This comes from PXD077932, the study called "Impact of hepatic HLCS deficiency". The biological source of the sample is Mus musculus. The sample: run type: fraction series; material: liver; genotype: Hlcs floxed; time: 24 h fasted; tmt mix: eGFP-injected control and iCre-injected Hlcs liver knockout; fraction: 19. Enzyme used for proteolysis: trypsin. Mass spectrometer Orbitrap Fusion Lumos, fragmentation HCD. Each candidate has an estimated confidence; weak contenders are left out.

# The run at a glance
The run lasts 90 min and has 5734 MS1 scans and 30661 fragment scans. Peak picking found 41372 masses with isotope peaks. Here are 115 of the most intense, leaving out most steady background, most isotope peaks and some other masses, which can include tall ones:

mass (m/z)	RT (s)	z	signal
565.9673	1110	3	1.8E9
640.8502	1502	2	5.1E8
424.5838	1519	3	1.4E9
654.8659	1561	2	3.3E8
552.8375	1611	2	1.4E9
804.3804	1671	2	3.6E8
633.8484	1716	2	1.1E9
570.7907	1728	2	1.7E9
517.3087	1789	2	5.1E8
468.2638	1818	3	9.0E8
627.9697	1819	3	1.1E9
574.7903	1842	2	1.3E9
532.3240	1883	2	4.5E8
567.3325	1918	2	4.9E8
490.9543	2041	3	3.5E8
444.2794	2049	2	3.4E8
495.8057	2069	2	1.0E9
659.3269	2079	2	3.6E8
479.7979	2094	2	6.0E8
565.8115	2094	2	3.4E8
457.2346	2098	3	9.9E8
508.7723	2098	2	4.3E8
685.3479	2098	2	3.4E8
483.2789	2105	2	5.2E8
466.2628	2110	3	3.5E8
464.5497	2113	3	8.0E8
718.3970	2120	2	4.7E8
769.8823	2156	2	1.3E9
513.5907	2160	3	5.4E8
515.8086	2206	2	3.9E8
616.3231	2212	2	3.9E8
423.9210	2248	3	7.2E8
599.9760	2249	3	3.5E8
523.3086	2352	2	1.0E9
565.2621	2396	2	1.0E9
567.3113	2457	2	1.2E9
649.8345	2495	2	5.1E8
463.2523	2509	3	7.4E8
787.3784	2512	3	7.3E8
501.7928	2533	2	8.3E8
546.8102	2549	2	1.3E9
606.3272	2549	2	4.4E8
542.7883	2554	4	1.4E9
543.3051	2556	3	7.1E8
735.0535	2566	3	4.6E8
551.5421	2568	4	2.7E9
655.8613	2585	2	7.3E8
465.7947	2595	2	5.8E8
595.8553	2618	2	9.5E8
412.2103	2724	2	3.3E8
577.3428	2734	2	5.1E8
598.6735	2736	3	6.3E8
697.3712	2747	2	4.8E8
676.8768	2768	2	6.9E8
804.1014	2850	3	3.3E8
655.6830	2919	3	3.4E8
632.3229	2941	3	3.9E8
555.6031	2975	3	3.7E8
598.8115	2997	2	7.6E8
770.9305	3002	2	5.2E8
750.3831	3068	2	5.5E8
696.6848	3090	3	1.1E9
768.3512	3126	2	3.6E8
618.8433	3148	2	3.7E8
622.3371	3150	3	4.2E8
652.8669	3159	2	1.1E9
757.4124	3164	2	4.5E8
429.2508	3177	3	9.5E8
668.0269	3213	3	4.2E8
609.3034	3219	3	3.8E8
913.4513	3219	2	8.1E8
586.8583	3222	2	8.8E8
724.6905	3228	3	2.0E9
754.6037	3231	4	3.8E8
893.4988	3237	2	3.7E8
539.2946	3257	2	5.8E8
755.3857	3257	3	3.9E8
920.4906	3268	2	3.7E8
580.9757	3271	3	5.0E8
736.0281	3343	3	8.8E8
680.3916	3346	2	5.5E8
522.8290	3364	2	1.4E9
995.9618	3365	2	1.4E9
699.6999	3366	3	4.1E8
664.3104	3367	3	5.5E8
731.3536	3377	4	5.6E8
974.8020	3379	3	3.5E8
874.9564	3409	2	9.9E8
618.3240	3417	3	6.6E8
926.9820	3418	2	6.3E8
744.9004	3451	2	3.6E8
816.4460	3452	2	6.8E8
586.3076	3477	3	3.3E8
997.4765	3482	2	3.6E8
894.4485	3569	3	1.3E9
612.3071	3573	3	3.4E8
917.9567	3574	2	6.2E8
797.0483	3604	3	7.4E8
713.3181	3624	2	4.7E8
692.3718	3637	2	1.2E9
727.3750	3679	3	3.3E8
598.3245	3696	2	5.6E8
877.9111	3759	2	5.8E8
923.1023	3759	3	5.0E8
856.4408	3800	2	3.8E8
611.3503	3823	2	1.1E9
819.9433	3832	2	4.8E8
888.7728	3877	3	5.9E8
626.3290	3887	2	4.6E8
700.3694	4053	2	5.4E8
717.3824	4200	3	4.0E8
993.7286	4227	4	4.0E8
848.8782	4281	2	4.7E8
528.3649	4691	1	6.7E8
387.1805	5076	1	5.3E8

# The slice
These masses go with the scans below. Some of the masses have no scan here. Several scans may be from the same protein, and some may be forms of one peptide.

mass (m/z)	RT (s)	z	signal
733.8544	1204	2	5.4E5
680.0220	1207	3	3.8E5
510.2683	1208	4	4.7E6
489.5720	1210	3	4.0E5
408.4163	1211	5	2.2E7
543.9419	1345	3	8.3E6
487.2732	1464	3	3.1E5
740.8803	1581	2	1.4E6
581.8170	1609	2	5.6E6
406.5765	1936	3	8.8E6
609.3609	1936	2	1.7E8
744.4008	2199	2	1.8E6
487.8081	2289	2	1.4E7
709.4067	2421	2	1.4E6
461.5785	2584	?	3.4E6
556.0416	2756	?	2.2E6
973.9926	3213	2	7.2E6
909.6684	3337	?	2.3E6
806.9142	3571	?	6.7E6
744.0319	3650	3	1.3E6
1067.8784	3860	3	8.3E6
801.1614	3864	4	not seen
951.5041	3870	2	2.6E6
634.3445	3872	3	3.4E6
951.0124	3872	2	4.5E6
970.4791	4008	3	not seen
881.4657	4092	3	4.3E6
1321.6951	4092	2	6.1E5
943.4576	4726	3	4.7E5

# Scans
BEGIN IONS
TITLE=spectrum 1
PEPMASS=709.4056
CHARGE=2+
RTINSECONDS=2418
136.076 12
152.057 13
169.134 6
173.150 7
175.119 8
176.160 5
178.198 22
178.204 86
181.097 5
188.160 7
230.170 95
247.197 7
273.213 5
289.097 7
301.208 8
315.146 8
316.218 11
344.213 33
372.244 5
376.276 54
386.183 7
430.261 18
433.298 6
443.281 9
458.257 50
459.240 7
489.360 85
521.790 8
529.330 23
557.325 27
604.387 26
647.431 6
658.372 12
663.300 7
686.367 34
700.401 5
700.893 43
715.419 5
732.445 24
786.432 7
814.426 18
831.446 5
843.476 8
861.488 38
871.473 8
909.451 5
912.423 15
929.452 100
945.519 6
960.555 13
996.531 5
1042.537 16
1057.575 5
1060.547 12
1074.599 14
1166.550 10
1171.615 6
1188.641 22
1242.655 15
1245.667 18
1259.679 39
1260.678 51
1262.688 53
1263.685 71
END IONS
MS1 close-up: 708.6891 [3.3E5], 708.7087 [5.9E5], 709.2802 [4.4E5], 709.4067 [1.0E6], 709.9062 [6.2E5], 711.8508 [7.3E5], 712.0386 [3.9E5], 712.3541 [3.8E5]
Assigned peaks: 376.276 y1 +K(+229.16); 489.360 y2 +L; 604.387 y3 +D; 732.445 y4 +Q; 861.488 y5 +E; 960.555 y6 +V; 1074.599 y7 +N; 344.213 b1 +(+229.16)-N; 458.257 b2 +N; 557.325 b3 +V; 686.367 b4 +E; 814.426 b5 +Q; 929.452 b6 +D; 1042.537 b7 +L; 715.419 y4-NH3; 843.476 y5-H2O; 1057.575 y7-NH3; 912.423 b6-NH3; 316.218 a1; 430.261 a2; 529.330 a3; 658.372 a4; 786.432 a5; 700.401 p-H2O(2+); 700.893 p-NH3(2+); 230.170 whole tag
Hits:
1. (+229.16)-NNVEQDLK(+229.16) (confidence 99%)

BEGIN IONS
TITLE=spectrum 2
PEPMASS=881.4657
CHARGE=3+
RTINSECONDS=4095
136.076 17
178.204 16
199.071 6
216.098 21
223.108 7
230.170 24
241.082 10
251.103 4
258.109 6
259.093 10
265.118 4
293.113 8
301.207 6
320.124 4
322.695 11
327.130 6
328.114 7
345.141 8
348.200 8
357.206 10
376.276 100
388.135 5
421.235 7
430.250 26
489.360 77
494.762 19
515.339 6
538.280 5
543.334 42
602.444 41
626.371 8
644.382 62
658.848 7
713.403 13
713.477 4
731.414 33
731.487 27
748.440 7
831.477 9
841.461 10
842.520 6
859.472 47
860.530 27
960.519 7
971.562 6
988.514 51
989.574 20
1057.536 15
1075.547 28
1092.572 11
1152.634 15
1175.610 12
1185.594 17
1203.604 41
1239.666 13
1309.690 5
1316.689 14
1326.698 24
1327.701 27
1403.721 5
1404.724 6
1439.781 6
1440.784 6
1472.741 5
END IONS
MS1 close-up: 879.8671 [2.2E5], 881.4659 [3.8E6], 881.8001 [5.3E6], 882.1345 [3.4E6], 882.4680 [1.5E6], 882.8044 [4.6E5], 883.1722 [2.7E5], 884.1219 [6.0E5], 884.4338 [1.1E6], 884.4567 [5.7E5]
Assigned peaks: 376.276 y1 +K(+229.16); 489.360 y2 +L; 602.444 y3 +L; 731.487 y4 +E; 860.530 y5 +E; 989.574 y6 +E; 1152.634 y7 +Y; 1239.666 y8 +S; 1326.698 y9 +S; 1439.781 y10 +I; 301.207 b1 +(+229.16)-A; 430.250 b2 +E; 543.334 b3 +I; 644.382 b4 +T; 731.414 b5 +S; 859.472 b6 +Q; 988.514 b7 +E; 1075.547 b8 +S; 1203.604 b9 +Q; 1316.689 b10 +I; 1403.721 b11 +S; 713.477 y4-H2O; 842.520 y5-H2O; 971.562 y6-H2O; 626.371 b4-H2O; 713.403 b5-H2O; 841.461 b6-H2O; 1057.536 b8-H2O; 1185.594 b9-H2O; 1472.741 b12-H2O; 515.339 a3; 831.477 a6; 960.519 a7; 1175.610 a9; 216.098 internal-SQ; 223.108 internal-SY-CO; 241.082 internal-EE-H2O; 251.103 internal-SY; 258.109 internal-QE; 259.093 internal-EE; 265.118 internal-YE-CO; 293.113 internal-YE; 327.130 internal-SQE-H2O; 345.141 internal-SQE; 388.135 internal-EEE; 136.076 imm(Y); 230.170 whole tag; 1327.701 y9 13C; 1404.724 b11 13C; 1440.784 y10 13C
Hits:
1. (+229.16)-AEITSQESQISSYEEELLK(+229.16) (confidence 99%)

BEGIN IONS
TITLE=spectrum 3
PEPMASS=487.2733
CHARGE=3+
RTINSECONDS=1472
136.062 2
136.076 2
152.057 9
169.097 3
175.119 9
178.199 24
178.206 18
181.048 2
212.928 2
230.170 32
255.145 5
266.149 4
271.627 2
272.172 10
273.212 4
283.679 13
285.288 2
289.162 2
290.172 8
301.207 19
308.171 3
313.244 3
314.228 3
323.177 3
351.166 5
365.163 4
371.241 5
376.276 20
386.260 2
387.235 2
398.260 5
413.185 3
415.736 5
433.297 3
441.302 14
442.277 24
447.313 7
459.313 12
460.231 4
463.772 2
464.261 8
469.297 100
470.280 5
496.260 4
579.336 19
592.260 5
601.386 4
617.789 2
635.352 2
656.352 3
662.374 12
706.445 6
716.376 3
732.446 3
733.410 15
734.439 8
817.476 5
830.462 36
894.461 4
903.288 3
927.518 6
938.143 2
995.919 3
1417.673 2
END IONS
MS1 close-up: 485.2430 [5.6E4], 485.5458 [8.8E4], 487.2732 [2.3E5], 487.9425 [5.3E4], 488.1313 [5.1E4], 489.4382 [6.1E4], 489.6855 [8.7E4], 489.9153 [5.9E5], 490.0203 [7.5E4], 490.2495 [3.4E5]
Assigned peaks: 175.119 y1 +R; 272.172 y2 +P; 371.241 y3 +V; 442.277 y4 +A; 579.336 y5 +H; 290.172 y5(2+); 894.461 y8 +PAM(+15.99); 496.260 y9(2+) +P; 301.207 b1 +(+229.16)-A; 398.260 b2 +P; 469.297 b3 +A; 734.439 b6 +PPA; 255.145 y2-NH3; 662.374 y6-CH4SO; 733.410 y7-CH4SO; 830.462 y8-CH4SO; 927.518 y9-CH4SO; 464.261 y9-CH4SO(2+); 817.476 b7-CH4SO; 273.212 a1; 441.302 a3; 706.445 a6; 169.097 internal-PA; 266.149 internal-PAP; 308.171 internal-HAV; 413.185 internal-PPAM(+15.99); 230.170 whole tag
Hits:
1. (+229.16)-APAPPAM(+15.99)HAVPR (confidence 99%)

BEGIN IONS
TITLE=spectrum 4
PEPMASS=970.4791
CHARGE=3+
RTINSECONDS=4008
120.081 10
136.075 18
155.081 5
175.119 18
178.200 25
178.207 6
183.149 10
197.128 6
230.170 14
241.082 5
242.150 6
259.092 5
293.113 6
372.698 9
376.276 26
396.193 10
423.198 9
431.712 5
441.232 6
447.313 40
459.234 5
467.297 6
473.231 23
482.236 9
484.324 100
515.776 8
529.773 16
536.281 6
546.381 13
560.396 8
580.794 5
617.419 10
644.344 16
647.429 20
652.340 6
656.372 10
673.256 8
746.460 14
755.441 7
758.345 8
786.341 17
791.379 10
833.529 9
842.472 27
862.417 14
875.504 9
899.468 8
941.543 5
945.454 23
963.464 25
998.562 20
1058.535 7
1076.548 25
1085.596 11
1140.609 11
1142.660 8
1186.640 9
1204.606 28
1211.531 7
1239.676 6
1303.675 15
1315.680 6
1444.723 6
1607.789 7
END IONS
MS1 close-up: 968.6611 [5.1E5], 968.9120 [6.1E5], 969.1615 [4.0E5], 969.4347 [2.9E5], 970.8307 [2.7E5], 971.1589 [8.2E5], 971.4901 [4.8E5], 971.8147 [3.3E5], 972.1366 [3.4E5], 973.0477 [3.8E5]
Assigned peaks: 376.276 y1 +K(+229.16); 945.454 y5; 473.231 b4; 1303.675 b10; 652.340 b10(2+); 120.081 imm(F)
Hits:
1. IDPFGGDPFK(+229.16)GSDPFASDC(+57.02)FFK(+229.16) (confidence 60%)
2. anything else (confidence 40%)

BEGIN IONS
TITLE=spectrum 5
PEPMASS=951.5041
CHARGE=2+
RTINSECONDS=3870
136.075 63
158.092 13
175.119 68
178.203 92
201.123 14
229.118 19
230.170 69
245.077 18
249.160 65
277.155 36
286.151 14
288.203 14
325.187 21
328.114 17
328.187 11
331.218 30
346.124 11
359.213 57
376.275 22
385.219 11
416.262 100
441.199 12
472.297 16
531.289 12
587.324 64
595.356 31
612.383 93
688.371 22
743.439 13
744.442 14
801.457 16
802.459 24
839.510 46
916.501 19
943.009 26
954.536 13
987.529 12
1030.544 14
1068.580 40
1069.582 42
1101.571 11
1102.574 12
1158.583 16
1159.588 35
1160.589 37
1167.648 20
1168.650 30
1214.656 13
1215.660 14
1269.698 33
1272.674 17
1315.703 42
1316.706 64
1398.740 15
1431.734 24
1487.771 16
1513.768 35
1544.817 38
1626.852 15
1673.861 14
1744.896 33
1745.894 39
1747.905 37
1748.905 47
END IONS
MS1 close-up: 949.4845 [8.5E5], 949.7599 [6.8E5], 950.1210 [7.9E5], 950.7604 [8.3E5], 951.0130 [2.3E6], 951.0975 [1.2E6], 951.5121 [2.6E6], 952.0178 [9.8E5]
Assigned peaks: 175.119 y1 +R; 416.262 y3 +LQ; 531.289 y4 +D; 743.439 y6 +IV; 987.529 y8 +N(+0.98)E; 1101.571 y9 +N; 1214.656 y10 +L; 1315.703 y11 +T; 359.213 b1 +(+229.16)-E; 472.297 b2 +L; 587.324 b3 +D; 688.371 b4 +T; 801.457 b5 +L; 1030.544 b7 +NN(+0.98); 1159.588 b8 +E; 1272.674 b9 +I; 158.092 y1-NH3; 286.151 y2-NH3; 331.218 a1; 943.009 p-NH3(2+); 328.187 internal-IVD; 230.170 whole tag; 1102.574 y9 13C; 1160.589 b8 13C; 1215.660 y10 13C; 1316.706 y11 13C
Hits:
1. (+229.16)-ELDTLNN(+0.98)EIVDLQR (confidence 90%)
2. (+229.16)-ELDTLN(+0.98)NEIVDLQR (confidence 5%)

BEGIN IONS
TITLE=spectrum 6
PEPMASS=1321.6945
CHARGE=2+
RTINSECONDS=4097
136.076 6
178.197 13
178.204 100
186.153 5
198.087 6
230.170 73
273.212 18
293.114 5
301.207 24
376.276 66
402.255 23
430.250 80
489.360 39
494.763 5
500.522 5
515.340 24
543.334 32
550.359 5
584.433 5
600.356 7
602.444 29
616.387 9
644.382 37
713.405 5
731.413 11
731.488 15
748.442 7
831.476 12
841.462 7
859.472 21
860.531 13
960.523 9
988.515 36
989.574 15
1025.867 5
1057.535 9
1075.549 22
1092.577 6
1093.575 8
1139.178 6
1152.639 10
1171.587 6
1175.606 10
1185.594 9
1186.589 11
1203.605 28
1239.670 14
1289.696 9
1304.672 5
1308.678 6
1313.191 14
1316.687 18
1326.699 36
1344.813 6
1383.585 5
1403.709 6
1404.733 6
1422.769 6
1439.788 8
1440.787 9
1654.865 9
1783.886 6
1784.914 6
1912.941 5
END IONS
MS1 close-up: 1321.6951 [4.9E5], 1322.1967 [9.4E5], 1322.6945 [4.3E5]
The same neutral mass as scan 2, in a different charge state and at about the same time. Recurring here: that scan's y3, y4, y5, y6, y7, y8, y9 and y10.
Assigned peaks: 376.276 y1 +K(+229.16); 489.360 y2 +L; 602.444 y3 +L; 731.488 y4 +E; 860.531 y5 +E; 989.574 y6 +E; 1152.639 y7 +Y; 1239.670 y8 +S; 1326.699 y9 +S; 1439.788 y10 +I; 1654.865 y12 +SQ; 1171.587 y18(2+); 301.207 b1 +(+229.16)-A; 430.250 b2 +E; 543.334 b3 +I; 644.382 b4 +T; 731.413 b5 +S; 859.472 b6 +Q; 988.515 b7 +E; 1075.549 b8 +S; 1203.605 b9 +Q; 1316.687 b10 +I; 584.433 y3-H2O; 1308.678 y9-H2O; 1422.769 y10-NH3; 713.405 b5-H2O; 841.462 b6-H2O; 1057.535 b8-H2O; 1185.594 b9-H2O; 1186.589 b9-NH3; 273.212 a1; 402.255 a2; 515.340 a3; 616.387 a4; 831.476 a6; 960.523 a7; 1175.606 a9; 1313.191 p-NH3(2+); 293.114 internal-YE; 136.076 imm(Y); 230.170 whole tag; 1440.787 y10 13C
Hits:
1. (+229.16)-AEITSQESQISSYEEELLK(+229.16) (confidence 99%)

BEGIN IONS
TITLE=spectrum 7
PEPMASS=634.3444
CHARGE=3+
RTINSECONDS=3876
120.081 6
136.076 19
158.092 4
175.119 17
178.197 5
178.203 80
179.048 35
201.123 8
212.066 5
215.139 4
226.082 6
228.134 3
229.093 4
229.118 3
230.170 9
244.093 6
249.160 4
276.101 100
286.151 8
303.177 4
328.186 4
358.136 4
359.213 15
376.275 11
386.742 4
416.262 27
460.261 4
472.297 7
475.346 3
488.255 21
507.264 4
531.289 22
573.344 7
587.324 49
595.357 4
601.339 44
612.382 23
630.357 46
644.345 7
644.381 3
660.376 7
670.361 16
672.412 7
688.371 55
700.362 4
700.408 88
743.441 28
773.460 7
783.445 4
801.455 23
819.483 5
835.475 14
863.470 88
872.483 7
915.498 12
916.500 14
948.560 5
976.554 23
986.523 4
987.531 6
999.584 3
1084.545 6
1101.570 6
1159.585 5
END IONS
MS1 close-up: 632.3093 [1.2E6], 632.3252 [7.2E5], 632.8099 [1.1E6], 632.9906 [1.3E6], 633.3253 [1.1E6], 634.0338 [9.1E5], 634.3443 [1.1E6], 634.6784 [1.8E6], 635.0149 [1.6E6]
Against scan 5, this peptide measures about 0.98 Da lighter. The peaks in common include that scan's b2, b3, b4, b5, y1, y3, y4 and y6.
Assigned peaks: 175.119 y1 +R; 303.177 y2 +Q; 416.262 y3 +L; 531.289 y4 +D; 630.357 y5 +V; 743.441 y6 +I; 872.483 y7 +E; 986.523 y8 +N; 359.213 b1 +(+229.16)-E; 472.297 b2 +L; 587.324 b3 +D; 688.371 b4 +T; 801.455 b5 +L; 915.498 b6 +N; 158.092 y1-NH3; 286.151 y2-NH3; 670.361 b4-H2O; 783.445 b5-H2O; 660.376 a4; 773.460 a5; 328.186 internal-IVD; 358.136 internal-NNE; 230.170 whole tag
Hits:
1. (+229.16)-ELDTLNNEIVDLQR (confidence 99%)

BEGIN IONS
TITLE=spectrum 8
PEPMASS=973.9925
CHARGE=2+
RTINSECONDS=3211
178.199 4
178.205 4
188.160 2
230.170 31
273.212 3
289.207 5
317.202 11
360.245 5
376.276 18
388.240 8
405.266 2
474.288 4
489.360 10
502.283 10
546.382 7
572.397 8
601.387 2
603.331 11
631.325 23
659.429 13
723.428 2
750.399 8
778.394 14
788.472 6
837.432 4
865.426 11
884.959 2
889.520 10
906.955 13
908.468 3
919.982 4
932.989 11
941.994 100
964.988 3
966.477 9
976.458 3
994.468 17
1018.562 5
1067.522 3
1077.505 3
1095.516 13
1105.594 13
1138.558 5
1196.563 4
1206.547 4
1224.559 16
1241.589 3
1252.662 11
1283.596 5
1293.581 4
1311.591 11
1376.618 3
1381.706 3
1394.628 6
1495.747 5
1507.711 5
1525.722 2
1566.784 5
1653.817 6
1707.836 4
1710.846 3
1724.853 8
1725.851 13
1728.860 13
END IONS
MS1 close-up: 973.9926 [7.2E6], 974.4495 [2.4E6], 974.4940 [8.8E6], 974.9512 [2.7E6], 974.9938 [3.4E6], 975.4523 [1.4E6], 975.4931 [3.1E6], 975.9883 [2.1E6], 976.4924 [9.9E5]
Assigned peaks: 376.276 y1 +K(+229.16); 489.360 y2 +L; 723.428 y4 +SM(+15.99); 317.202 b1 +(+229.16)-S; 388.240 b2 +A; 502.283 b3 +N; 631.325 b4 +E; 778.394 b5 +F; 865.426 b6 +S; 994.468 b7 +E; 1095.516 b8 +T; 1224.559 b9 +E; 1311.591 b10 +S; 572.397 y3-CH4SO; 659.429 y4-CH4SO; 788.472 y5-CH4SO; 889.520 y6-CH4SO; 1018.562 y7-CH4SO; 1105.594 y8-CH4SO; 1252.662 y9-CH4SO; 1381.706 y10-CH4SO; 1495.747 y11-CH4SO; 1566.784 y12-CH4SO; 976.458 b7-H2O; 1077.505 b8-H2O; 1206.547 b9-H2O; 1293.581 b10-H2O; 1394.628 b11-CH4SO; 1507.711 b12-CH4SO; 289.207 a1; 360.245 a2; 474.288 a3; 603.331 a4; 750.399 a5; 837.432 a6; 966.477 a7; 1067.522 a8; 1196.563 a9; 1283.596 a10; 941.994 p-CH4SO(2+); 964.988 p-H2O(2+); 230.170 whole tag
Hits:
1. (+229.16)-SANEFSETESM(+15.99)LK(+229.16) (confidence 99%)

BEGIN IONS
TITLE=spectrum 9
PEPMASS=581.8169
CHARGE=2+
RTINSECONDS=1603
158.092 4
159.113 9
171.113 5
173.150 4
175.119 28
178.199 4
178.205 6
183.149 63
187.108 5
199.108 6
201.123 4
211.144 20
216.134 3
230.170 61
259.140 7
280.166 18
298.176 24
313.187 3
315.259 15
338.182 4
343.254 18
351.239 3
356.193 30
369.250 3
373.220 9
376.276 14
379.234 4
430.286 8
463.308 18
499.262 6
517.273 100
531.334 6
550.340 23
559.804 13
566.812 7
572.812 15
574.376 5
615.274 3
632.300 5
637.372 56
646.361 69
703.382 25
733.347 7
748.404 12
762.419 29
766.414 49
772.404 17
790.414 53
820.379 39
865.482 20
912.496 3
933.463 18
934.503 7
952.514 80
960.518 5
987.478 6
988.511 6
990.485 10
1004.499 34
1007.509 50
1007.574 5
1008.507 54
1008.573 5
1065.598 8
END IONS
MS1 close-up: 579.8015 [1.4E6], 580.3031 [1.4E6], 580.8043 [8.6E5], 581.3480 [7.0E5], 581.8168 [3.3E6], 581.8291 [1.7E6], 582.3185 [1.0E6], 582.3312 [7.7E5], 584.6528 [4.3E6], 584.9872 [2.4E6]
Assigned peaks: 175.119 y1 +R; 373.220 y3 +PT; 517.273 y5 +GS; 259.140 y5(2+); 632.300 y6 +D; 733.347 y7 +T; 820.379 y8 +S; 343.254 b1 +(+229.16)-L; 430.286 b2 +S; 531.334 b3 +T; 646.361 b4 +D; 703.382 b5 +G; 790.414 b6 +S; 988.511 b8 +PT; 158.092 y1-NH3; 356.193 y3-NH3; 499.262 y5-H2O; 615.274 y6-NH3; 772.404 b6-H2O; 315.259 a1; 762.419 a6; 960.518 a8; 572.812 p-H2O(2+); 230.170 whole tag
Hits:
1. (+229.16)-LSTDGSPTR (confidence 99%)

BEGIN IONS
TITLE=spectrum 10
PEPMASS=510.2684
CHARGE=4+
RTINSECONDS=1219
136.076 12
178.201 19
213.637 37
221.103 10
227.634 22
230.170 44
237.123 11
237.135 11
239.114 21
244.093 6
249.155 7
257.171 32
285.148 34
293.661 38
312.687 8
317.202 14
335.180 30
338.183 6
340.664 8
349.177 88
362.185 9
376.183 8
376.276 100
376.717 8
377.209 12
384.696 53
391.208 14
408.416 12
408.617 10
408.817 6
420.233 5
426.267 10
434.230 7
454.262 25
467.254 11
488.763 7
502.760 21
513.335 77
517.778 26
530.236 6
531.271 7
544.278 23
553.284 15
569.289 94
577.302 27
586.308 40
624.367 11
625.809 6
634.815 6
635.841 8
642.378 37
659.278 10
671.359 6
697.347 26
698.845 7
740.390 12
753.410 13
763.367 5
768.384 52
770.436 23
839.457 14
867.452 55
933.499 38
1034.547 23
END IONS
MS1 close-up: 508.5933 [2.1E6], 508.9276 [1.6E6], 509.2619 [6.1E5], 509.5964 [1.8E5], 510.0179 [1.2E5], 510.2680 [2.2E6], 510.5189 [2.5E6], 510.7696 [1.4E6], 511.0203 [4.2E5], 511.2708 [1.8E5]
Assigned peaks: 376.276 y1 +K(+229.16); 513.335 y2 +H; 257.171 y2(2+); 642.378 y3 +E; 770.436 y4 +Q; 933.499 y5 +Y; 467.254 y5(2+); 1034.547 y6 +T; 517.778 y6(2+); 586.308 y7(2+) +H; 391.208 y7(3+); 635.841 y8(2+) +V; 671.359 y9(2+) +A; 317.202 b1 +(+229.16)-S; 454.262 b2 +H; 227.634 b2(2+); 569.289 b3 +D; 285.148 b3(2+); 697.347 b4 +Q; 349.177 b4(2+); 768.384 b5 +A; 384.696 b5(2+); 867.452 b6 +V; 434.230 b6(2+); 502.760 b7(2+) +H; 553.284 b8(2+) +T; 634.815 b9(2+) +Y; 698.845 b10(2+) +Q; 763.367 b11(2+) +E; 624.367 y3-H2O; 312.687 y3-H2O(2+); 753.410 y4-NH3; 376.717 y4-H2O(2+); 377.209 y4-NH3(2+); 577.302 y7-H2O(2+); 340.664 b4-NH3(2+); 376.183 b5-NH3(2+); 544.278 b8-H2O(2+); 625.809 b9-H2O(2+); 426.267 a2; 740.390 a5; 839.457 a6; 221.103 internal-HT-H2O; 237.135 internal-VH; 239.114 internal-HT; 244.093 internal-DQ; 338.183 internal-VHT; 530.236 internal-HTYQ; 136.076 imm(Y); 230.170 whole tag
Hits:
1. (+229.16)-SHDQAVHTYQEHK(+229.16) (confidence 99%)

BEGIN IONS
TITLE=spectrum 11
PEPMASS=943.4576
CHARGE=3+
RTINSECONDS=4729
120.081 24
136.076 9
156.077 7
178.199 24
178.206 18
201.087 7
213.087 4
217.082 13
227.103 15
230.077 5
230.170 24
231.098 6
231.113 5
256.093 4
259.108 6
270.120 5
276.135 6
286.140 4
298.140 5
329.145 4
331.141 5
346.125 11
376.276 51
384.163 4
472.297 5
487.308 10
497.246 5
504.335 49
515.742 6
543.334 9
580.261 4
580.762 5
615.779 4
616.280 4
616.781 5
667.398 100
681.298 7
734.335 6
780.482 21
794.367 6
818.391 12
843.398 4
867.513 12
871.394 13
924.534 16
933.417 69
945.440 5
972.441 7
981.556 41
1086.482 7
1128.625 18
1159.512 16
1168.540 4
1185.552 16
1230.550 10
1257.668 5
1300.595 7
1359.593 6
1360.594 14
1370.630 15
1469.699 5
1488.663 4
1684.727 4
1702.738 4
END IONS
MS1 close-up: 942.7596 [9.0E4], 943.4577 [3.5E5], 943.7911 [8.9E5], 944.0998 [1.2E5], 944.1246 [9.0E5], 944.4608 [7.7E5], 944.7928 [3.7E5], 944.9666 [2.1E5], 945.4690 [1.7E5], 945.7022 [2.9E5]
Assigned peaks: 156.077 y1 +H; 270.120 y2 +N; 384.163 y3 +N; 497.246 y4 +L; 945.440 y8; 472.297 b2 +(+229.16)-EL; 543.334 b3 +A; 818.391 b5 +C(+57.02)D; 933.417 b6 +D; 1159.512 b8 +PE; 1230.550 b9 +A; 1359.593 b10 +E; 136.076 imm(Y); 230.170 whole tag
Hits:
1. (+229.16)-ELAC(+57.02)DDPEAEQVALLAVDYLNNH (confidence 99%)

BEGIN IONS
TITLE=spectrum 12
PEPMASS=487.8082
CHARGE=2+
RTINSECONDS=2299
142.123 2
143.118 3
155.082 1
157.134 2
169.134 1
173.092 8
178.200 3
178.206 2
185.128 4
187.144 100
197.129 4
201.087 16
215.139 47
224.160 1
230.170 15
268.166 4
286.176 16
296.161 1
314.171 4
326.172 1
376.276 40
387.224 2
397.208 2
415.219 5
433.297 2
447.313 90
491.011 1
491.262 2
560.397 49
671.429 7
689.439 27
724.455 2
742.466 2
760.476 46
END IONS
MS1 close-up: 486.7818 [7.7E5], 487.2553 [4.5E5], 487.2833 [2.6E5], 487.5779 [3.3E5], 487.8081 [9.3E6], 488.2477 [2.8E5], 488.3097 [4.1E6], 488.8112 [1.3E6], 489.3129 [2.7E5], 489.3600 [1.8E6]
Assigned peaks: 376.276 y1 +K(+229.16); 447.313 y2 +A; 560.397 y3 +I; 689.439 y4 +E; 760.476 y5 +A; 215.139 b2 +TL; 286.176 b3 +A; 415.219 b4 +E; 671.429 y4-H2O; 742.466 y5-H2O; 197.129 b2-H2O; 268.166 b3-H2O; 397.208 b4-H2O; 187.144 a2; 387.224 a4; 157.134 internal-LA-CO; 173.092 internal-AE-CO; 185.128 internal-LA; 201.087 internal-AE; 296.161 internal-LAE-H2O; 314.171 internal-LAE; 230.170 whole tag
Hits:
1. TLAEIAK(+229.16) (confidence 98%)

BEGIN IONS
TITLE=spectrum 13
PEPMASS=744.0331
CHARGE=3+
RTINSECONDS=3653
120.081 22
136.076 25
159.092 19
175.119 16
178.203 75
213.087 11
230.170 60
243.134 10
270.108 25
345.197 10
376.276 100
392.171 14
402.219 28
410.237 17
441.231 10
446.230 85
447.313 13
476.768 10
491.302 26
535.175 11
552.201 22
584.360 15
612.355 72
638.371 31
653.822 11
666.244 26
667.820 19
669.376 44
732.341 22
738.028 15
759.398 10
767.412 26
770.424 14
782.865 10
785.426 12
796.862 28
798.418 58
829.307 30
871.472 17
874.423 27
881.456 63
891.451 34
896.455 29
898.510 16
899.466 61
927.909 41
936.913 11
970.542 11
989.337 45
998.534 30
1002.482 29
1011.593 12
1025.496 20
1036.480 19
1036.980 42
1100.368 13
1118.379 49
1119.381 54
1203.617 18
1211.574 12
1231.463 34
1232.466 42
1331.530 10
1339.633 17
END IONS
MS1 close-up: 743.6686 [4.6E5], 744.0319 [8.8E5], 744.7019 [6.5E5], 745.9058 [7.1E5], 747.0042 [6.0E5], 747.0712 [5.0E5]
Assigned peaks: 376.276 y1 +K(+229.16); 491.302 y2 +D; 638.371 y3 +F; 767.412 y4 +E; 896.455 y5 +E; 1025.496 y6 +E; 1211.574 y7 +W; 1339.633 y8 +Q; 891.451 b6; 446.230 b6(2+); 667.820 b9(2+) +QWE; 732.341 b10(2+) +E; 796.862 b11(2+) +E; 927.909 b13(2+) +FD; 759.398 b5-NH3; 874.423 b6-NH3; 1002.482 b7-NH3; 738.028 p-H2O(3+); 120.081 imm(F); 159.092 imm(W); 230.170 whole tag
Hits:
1. (+229.16)-GGFREDQWEEEFDK(+229.16) (confidence 99%)

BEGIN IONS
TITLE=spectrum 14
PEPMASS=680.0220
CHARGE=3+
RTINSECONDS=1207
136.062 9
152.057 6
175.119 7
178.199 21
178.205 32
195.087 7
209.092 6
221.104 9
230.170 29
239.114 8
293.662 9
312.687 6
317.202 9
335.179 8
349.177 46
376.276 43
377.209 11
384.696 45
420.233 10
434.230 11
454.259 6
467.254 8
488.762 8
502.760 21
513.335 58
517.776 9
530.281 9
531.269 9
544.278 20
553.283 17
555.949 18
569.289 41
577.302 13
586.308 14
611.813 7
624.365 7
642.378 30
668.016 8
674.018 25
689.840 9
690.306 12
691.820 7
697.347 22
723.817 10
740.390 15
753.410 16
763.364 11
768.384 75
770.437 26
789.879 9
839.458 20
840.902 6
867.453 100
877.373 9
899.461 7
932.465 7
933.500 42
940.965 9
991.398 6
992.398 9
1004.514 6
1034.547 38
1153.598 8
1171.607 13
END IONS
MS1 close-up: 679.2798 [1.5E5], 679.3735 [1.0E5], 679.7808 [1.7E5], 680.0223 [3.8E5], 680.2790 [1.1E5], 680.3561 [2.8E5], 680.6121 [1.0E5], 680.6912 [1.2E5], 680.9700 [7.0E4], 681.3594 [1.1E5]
Same neutral mass as scan 10, in a different charge state and at about the same time. Recurring here: scan 10's y2, y3, y4, y5, y5(2+), y6, y6(2+) and y7(2+).
Assigned peaks: 376.276 y1 +K(+229.16); 513.335 y2 +H; 642.378 y3 +E; 770.437 y4 +Q; 933.500 y5 +Y; 467.254 y5(2+); 1034.547 y6 +T; 517.776 y6(2+); 1171.607 y7 +H; 586.308 y7(2+); 317.202 b1 +(+229.16)-S; 454.259 b2 +H; 569.289 b3 +D; 697.347 b4 +Q; 349.177 b4(2+); 768.384 b5 +A; 384.696 b5(2+); 867.453 b6 +V; 434.230 b6(2+); 1004.514 b7 +H; 502.760 b7(2+); 553.283 b8(2+) +T; 763.364 b11(2+) +YQE; 624.365 y3-H2O; 312.687 y3-H2O(2+); 753.410 y4-NH3; 377.209 y4-NH3(2+); 1153.598 y7-H2O; 577.302 y7-H2O(2+); 544.278 b8-H2O(2+); 689.840 b10-H2O(2+); 740.390 a5; 839.458 a6; 674.018 p-H2O(3+); 221.104 internal-HT-H2O; 239.114 internal-HT; 230.170 whole tag
Hits:
1. (+229.16)-SHDQAVHTYQEHK(+229.16) (confidence 99%)

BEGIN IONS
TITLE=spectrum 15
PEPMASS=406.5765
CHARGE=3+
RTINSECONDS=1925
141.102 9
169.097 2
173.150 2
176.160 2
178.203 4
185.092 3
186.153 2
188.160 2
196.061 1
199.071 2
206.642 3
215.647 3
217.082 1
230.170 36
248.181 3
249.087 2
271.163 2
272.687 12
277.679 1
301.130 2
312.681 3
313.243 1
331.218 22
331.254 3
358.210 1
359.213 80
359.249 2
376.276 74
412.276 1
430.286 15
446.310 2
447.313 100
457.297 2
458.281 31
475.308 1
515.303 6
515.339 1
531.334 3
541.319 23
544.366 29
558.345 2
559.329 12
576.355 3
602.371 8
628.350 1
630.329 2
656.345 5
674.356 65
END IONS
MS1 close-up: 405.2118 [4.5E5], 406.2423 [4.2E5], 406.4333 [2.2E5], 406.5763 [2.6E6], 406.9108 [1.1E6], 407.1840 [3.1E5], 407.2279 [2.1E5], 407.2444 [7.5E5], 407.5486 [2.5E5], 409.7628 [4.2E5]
Assigned peaks: 376.276 y1 +K(+229.16); 447.313 y2 +A; 544.366 y3 +P; 272.687 y3(2+); 359.213 b1 +(+229.16)-E; 458.281 b2 +V; 559.329 b3 +T; 674.356 b4 +D; 359.249 y1-NH3; 215.647 y2-NH3(2+); 541.319 b3-H2O; 656.345 b4-H2O; 331.218 a1; 430.286 a2; 531.334 a3; 141.102 internal-PA-CO; 169.097 internal-PA; 199.071 internal-TD-H2O; 217.082 internal-TD; 230.170 whole tag
Hits:
1. (+229.16)-EVTDPAK(+229.16) (confidence 99%)

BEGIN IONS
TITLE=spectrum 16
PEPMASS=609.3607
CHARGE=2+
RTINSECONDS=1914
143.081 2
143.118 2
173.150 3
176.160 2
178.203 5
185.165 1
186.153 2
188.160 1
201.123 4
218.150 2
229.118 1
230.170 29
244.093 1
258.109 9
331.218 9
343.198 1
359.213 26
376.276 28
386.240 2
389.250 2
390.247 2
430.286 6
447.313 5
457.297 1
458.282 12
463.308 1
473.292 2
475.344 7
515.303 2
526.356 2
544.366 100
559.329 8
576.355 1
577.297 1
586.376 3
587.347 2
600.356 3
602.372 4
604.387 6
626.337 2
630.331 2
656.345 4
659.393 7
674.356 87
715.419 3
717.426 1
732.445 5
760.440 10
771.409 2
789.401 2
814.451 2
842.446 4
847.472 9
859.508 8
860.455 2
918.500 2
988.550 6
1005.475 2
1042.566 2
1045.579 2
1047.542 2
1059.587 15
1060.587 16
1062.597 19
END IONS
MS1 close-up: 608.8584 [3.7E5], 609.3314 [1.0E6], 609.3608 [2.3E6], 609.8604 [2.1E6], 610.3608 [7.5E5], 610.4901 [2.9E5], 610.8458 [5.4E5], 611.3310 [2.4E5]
The same neutral mass as scan 15, at another charge and at about the same time. Shared peaks include that scan's b1, b2, b3, b4, y1, y2 and y3.
Assigned peaks: 376.276 y1 +K(+229.16); 447.313 y2 +A; 544.366 y3 +P; 659.393 y4 +D; 760.440 y5 +T; 859.508 y6 +V; 359.213 b1 +(+229.16)-E; 458.282 b2 +V; 559.329 b3 +T; 674.356 b4 +D; 771.409 b5 +P; 842.446 b6 +A; 526.356 y3-H2O; 656.345 b4-H2O; 331.218 a1; 430.286 a2; 814.451 a6; 600.356 p-H2O(2+); 201.123 internal-VT; 230.170 whole tag
Hits:
1. (+229.16)-EVTDPAK(+229.16) (confidence 99%)

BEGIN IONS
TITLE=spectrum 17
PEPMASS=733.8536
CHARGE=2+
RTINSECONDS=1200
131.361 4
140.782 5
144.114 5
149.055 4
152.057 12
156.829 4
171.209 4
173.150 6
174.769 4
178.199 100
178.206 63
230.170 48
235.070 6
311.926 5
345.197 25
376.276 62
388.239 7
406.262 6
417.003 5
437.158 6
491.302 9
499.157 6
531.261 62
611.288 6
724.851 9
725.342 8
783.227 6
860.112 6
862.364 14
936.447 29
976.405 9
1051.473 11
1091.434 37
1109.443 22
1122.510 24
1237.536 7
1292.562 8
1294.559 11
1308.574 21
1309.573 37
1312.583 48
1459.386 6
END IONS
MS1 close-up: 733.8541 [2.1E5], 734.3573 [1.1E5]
Assigned peaks: 376.276 y1 +K(+229.16); 491.302 y2 +D; 936.447 y6; 1051.473 y7 +D; 1122.510 y8 +A; 345.197 b1 +(+229.16)-D; 531.261 b3 +AD; 862.364 b6 +SDE; 976.405 b7 +N; 1091.434 b8 +D; 388.239 a2; 724.851 p-H2O(2+); 725.342 p-NH3(2+); 230.170 whole tag
Hits:
1. (+229.16)-DADSDENDK(+229.16) (confidence 99%)

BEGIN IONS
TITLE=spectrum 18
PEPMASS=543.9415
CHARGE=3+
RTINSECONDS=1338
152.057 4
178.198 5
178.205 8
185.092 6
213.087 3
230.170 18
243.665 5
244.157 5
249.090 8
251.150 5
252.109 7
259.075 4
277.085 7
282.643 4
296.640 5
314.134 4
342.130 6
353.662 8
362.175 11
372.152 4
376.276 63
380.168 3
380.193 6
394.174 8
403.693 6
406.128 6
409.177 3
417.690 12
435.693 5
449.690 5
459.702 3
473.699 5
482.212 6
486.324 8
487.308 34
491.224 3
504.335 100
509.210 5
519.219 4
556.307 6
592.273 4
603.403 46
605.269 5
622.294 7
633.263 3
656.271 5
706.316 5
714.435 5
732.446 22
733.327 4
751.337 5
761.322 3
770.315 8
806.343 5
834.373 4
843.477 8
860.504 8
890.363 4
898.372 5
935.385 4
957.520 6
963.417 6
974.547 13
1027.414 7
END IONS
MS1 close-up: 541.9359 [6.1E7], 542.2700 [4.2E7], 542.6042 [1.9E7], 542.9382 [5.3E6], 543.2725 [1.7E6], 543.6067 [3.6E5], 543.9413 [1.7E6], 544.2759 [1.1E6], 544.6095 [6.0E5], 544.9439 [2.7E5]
Assigned peaks: 376.276 y1 +K(+229.16); 504.335 y2 +Q; 603.403 y3 +V; 732.446 y4 +E; 860.504 y5 +Q; 974.547 y6 +N; 556.307 y7(2+) +H; 277.085 b2 +M(+15.99)E; 406.128 b3 +E; 656.271 b5 +LH; 770.315 b6 +N; 898.372 b7 +Q; 449.690 b7(2+); 1027.414 b8 +E; 486.324 y2-H2O; 487.308 y2-NH3; 244.157 y2-NH3(2+); 714.435 y4-H2O; 843.477 y5-NH3; 957.520 y6-NH3; 213.087 b2-CH4SO; 259.075 b2-H2O; 342.130 b3-CH4SO; 592.273 b5-CH4SO; 706.316 b6-CH4SO; 834.373 b7-CH4SO; 963.417 b8-CH4SO; 249.090 a2; 251.150 internal-LH; 252.109 internal-HN; 372.152 internal-NQE; 380.168 internal-HNQ; 380.193 internal-ELH; 509.210 internal-HNQE; 230.170 whole tag
Hits:
1. M(+15.99)EELHNQEVQK(+229.16) (confidence 99%)

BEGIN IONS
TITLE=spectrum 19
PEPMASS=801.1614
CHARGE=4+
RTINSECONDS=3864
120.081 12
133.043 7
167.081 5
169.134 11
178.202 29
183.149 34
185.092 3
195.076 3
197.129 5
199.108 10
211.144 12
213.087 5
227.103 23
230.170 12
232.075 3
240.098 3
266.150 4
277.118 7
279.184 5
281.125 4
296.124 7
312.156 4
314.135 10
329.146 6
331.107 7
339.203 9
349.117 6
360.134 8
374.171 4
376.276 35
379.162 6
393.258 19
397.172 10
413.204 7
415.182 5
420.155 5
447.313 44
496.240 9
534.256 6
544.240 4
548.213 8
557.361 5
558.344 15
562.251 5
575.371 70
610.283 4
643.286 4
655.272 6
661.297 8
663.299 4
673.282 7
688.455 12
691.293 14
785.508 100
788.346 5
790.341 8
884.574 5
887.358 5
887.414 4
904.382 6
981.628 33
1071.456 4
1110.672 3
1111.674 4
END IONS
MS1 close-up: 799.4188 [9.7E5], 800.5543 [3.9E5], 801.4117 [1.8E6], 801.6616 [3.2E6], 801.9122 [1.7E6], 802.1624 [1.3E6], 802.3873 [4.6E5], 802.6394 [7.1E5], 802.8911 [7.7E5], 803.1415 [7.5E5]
Assigned peaks: 376.276 y1 +K(+229.16); 447.313 y2 +A; 575.371 y3 +Q; 688.455 y4 +I; 785.508 y5 +P; 393.258 y5(2+); 884.574 y6 +V; 981.628 y7 +P; 1110.672 y8 +E; 349.117 b3 +STC(+57.02); 420.155 b4 +A; 548.213 b5 +Q; 661.297 b6 +L; 790.341 b7 +E; 904.382 b8 +N; 557.361 y3-H2O; 558.344 y3-NH3; 331.107 b3-H2O; 643.286 b6-H2O; 887.358 b8-NH3; 167.081 internal-PS-H2O; 169.134 internal-PV-CO; 183.149 internal-LP-CO; 185.092 internal-PS; 197.129 internal-PV; 199.108 internal-PE-CO; 211.144 internal-LP; 227.103 internal-PE; 232.075 internal-C(+57.02)A; 277.118 internal-FE; 296.124 internal-PES-H2O; 314.135 internal-PES; 339.203 internal-PIQ; 360.134 internal-C(+57.02)AQ; 374.171 internal-FEP; 413.204 internal-PSVE; 415.182 internal-PEST; 562.251 internal-PESTF; 691.293 internal-PESTFE; 120.081 imm(F); 133.043 imm(C(cam)); 230.170 whole tag; 1111.674 y8 13C
Hits:
1. STC(+57.02)AQLENPSVETLPESTFEPVPIQAK(+229.16) (confidence 99%)

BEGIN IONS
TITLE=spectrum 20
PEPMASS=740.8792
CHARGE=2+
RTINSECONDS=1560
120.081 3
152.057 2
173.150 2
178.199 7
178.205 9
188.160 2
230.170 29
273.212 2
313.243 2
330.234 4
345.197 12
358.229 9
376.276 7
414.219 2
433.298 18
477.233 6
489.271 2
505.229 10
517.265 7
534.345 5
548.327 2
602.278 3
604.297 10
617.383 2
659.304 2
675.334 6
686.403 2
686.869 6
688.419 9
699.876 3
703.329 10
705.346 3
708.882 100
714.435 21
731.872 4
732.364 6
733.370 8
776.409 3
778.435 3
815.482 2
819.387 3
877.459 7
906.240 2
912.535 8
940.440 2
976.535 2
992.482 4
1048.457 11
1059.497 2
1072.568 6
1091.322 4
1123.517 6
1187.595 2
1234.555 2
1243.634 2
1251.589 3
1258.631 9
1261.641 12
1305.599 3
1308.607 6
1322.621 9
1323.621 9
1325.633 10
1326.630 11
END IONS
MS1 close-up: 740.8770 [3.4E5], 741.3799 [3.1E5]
Assigned peaks: 376.276 y1 +K(+229.16); 433.298 y2 +G; 548.327 y3 +D; 776.409 y5 +NN; 877.459 y6 +T; 992.482 y7 +D; 1123.517 y8 +M; 358.229 b1 +(+229.16)-Q; 489.271 b2 +M; 604.297 b3 +D; 705.346 b4 +T; 819.387 b5 +N; 1048.457 b7 +ND; 330.234 a1; 731.872 p-H2O(2+); 732.364 p-NH3(2+); 230.170 whole tag
Hits:
1. (+229.16)-QMDTNNDGK(+229.16) (confidence 99%)
Another precursor seems to contribute: (+229.16)-DC(+57.02)PTPM(+15.99)GTK(+229.16), charge 2, m/z 740.88; its peaks: 505.229 b2; 534.345 y3; 602.278 b3; 703.329 b4; 778.435 y5; 976.535 y7

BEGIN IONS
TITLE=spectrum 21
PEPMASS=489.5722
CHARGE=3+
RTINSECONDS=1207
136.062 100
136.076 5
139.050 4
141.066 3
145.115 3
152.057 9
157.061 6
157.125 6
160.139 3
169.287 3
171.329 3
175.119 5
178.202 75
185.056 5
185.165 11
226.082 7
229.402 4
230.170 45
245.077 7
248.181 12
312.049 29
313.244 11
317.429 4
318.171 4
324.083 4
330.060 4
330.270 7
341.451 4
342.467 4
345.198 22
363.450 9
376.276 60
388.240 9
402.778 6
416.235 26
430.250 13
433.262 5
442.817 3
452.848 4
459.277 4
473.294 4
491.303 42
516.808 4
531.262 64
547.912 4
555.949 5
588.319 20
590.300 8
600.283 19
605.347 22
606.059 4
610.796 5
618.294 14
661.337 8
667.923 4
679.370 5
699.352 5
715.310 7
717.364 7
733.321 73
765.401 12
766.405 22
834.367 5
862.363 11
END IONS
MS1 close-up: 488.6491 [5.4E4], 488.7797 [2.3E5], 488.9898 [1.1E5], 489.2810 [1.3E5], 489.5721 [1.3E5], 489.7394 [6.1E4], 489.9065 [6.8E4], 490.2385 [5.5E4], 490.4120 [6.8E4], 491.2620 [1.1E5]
Same neutral mass as scan 17, at another charge and at about the same time. The peaks in common include scan 17's b1, b3, b6, y1 and y2.
Assigned peaks: 376.276 y1 +K(+229.16); 491.303 y2 +D; 605.347 y3 +N; 345.198 b1 +(+229.16)-D; 416.235 b2 +A; 531.262 b3 +D; 618.294 b4 +S; 733.321 b5 +D; 862.363 b6 +E; 473.294 y2-H2O; 588.319 y3-NH3; 717.364 y4-NH3; 600.283 b4-H2O; 715.310 b5-H2O; 388.240 a2; 590.300 a4; 834.367 a6; 245.077 internal-DE; 230.170 whole tag
Hits:
1. (+229.16)-DADSDENDK(+229.16) (confidence 99%)

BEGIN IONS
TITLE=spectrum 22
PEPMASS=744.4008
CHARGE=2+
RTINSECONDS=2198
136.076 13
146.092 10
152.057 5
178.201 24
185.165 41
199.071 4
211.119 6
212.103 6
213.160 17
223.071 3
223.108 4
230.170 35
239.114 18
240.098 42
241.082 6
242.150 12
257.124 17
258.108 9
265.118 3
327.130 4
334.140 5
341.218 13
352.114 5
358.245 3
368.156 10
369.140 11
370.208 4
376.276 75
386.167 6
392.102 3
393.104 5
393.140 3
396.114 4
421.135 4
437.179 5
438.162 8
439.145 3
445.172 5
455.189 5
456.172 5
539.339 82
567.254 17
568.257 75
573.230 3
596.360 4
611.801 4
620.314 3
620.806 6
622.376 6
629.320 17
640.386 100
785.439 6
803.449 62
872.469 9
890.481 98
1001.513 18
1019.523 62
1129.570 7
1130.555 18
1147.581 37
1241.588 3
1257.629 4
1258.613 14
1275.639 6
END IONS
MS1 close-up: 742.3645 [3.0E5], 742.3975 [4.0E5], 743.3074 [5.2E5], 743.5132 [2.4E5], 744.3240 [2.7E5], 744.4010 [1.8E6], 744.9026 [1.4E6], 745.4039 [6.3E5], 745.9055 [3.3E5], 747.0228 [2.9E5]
Assigned peaks: 376.276 y1 +K(+229.16); 539.339 y2 +Y; 640.386 y3 +T; 803.449 y4 +Y; 890.481 y5 +S; 1019.523 y6 +E; 1147.581 y7 +Q; 1275.639 y8 +Q; 213.160 b2 +VI; 341.218 b3 +Q; 622.376 y3-H2O; 785.439 y4-H2O; 872.469 y5-H2O; 1001.513 y6-H2O; 1129.570 y7-H2O; 1130.555 y7-NH3; 1257.629 y8-H2O; 1258.613 y8-NH3; 629.320 y8-H2O(2+); 185.165 a2; 240.098 internal-QE-H2O; 242.150 internal-IQ; 257.124 internal-QQ; 258.108 internal-QE; 265.118 internal-YT; 368.156 internal-QQE-H2O; 370.208 internal-IQQ; 386.167 internal-QQE; 136.076 imm(Y); 230.170 whole tag
Hits:
1. VIQQESYTYK(+229.16) (confidence 99%)

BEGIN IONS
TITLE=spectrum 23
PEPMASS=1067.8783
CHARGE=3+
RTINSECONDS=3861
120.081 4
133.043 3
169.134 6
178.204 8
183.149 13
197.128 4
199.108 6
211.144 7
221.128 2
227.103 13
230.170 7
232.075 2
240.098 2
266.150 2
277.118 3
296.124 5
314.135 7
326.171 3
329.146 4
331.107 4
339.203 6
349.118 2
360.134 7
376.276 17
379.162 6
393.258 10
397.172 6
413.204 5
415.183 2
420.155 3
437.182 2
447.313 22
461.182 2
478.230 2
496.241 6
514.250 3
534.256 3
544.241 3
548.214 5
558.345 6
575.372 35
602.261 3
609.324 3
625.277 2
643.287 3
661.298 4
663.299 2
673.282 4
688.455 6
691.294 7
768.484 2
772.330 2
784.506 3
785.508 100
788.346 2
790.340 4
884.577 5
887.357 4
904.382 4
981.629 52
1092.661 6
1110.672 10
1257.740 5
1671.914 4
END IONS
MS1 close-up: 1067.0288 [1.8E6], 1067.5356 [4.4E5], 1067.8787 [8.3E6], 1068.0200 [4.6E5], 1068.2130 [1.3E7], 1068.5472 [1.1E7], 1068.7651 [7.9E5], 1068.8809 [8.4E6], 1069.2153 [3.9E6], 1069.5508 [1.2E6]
Same neutral mass as scan 19, in a different charge state and at about the same time. Recurring here: that scan's y2, y3, y4, y5, y5(2+), y6, y7 and y8.
Assigned peaks: 376.276 y1 +K(+229.16); 447.313 y2 +A; 575.372 y3 +Q; 688.455 y4 +I; 785.508 y5 +P; 393.258 y5(2+); 884.577 y6 +V; 981.629 y7 +P; 1110.672 y8 +E; 1257.740 y9 +F; 1671.914 y13; 349.118 b3 +STC(+57.02); 420.155 b4 +A; 548.214 b5 +Q; 661.298 b6 +L; 790.340 b7 +E; 904.382 b8 +N; 558.345 y3-NH3; 768.484 y5-NH3; 1092.661 y8-H2O; 331.107 b3-H2O; 643.287 b6-H2O; 772.330 b7-H2O; 887.357 b8-NH3; 169.134 internal-PV-CO; 183.149 internal-LP-CO; 197.128 internal-PV; 199.108 internal-PE-CO; 211.144 internal-LP; 227.103 internal-PE; 232.075 internal-C(+57.02)A; 277.118 internal-FE; 296.124 internal-PES-H2O; 314.135 internal-PES; 326.171 internal-EPV; 339.203 internal-PIQ; 360.134 internal-C(+57.02)AQ; 413.204 internal-PSVE; 415.183 internal-PEST; 461.182 internal-TC(+57.02)AQ; 514.250 internal-PSVET; 691.294 internal-PESTFE; 120.081 imm(F); 133.043 imm(C(cam)); 230.170 whole tag
Hits:
1. STC(+57.02)AQLENPSVETLPESTFEPVPIQAK(+229.16) (confidence 99%)

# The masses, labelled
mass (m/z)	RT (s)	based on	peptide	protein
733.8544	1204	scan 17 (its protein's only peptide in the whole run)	(+229.16)-DADSDENDK(+229.16)	Pum1 (rests on one peptide)
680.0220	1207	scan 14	(+229.16)-SHDQAVHTYQEHK(+229.16)	Lta4h
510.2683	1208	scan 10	(+229.16)-SHDQAVHTYQEHK(+229.16)	Lta4h
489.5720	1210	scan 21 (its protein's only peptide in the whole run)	(+229.16)-DADSDENDK(+229.16)	Pum1 (rests on one peptide)
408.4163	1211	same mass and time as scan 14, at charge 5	(+229.16)-SHDQAVHTYQEHK(+229.16)	Lta4h
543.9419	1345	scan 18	M(+15.99)EELHNQEVQK(+229.16)	Nono
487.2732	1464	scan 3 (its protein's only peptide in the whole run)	(+229.16)-APAPPAM(+15.99)HAVPR	Fbxl18 (rests on one peptide)
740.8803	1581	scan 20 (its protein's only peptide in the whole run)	(+229.16)-QMDTNNDGK(+229.16)	Hpca (or a close relative) (rests on one peptide)
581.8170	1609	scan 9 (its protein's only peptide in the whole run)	(+229.16)-LSTDGSPTR	Klkb1 (rests on one peptide)
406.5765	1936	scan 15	(+229.16)-EVTDPAK(+229.16)	Ahsg
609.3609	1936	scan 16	(+229.16)-EVTDPAK(+229.16)	Ahsg
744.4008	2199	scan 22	VIQQESYTYK(+229.16)	Eif3e
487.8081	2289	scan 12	TLAEIAK(+229.16)	Nono (or a close relative)
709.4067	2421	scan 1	(+229.16)-NNVEQDLK(+229.16)	Eps15
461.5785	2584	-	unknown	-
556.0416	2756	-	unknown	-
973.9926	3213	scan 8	(+229.16)-SANEFSETESM(+15.99)LK(+229.16)	Lta4h
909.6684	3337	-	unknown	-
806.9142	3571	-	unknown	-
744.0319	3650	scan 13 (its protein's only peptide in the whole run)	(+229.16)-GGFREDQWEEEFDK(+229.16)	Ttc4 (rests on one peptide)
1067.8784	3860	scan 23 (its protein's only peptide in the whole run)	STC(+57.02)AQLENPSVETLPESTFEPVPIQAK(+229.16)	Agt (rests on one peptide)
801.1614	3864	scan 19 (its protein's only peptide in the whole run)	STC(+57.02)AQLENPSVETLPESTFEPVPIQAK(+229.16)	Agt (rests on one peptide)
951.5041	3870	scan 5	(+229.16)-ELDTLNN(+0.98)EIVDLQR (site uncertain)	Eps15
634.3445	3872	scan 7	(+229.16)-ELDTLNNEIVDLQR	Eps15
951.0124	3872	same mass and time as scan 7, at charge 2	(+229.16)-ELDTLNNEIVDLQR	Eps15
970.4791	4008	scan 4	IDPFGGDPFK(+229.16)GSDPFASDC(+57.02)FFK(+229.16) (uncertain)	Eps15, if the peptide is right
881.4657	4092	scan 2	(+229.16)-AEITSQESQISSYEEELLK(+229.16)	Eps15
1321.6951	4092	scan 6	(+229.16)-AEITSQESQISSYEEELLK(+229.16)	Eps15
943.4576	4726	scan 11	(+229.16)-ELAC(+57.02)DDPEAEQVALLAVDYLNNH	Ahsg

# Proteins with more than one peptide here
- Scans 1, 2, 5, 6 and 7: 3 peptides of Epidermal growth factor receptor substrate 15 (Eps15, P42567). These scans cover residues 334-347, 350-357 and 431-449 of its 897 residues. Scan 4 may belong here too.
- Scans 8, 10 and 14: 2 peptides of Leukotriene A-4 hydrolase (Lta4h, P24527). These scans cover residues 231-243 and 581-593 of its 611 residues.
- Scans 11, 15 and 16: 2 peptides of Alpha-2-HS-glycoprotein (Ahsg, P29699). These scans cover residues 29-51 and 212-218 of its 345 residues.
- Scans 12 and 18: 2 peptides of Non-POU domain-containing octamer-binding protein (Nono, Q99K48). These scans cover residues 122-128 and 328-338 of its 473 residues. 1 of the peptides could also come from a close relative.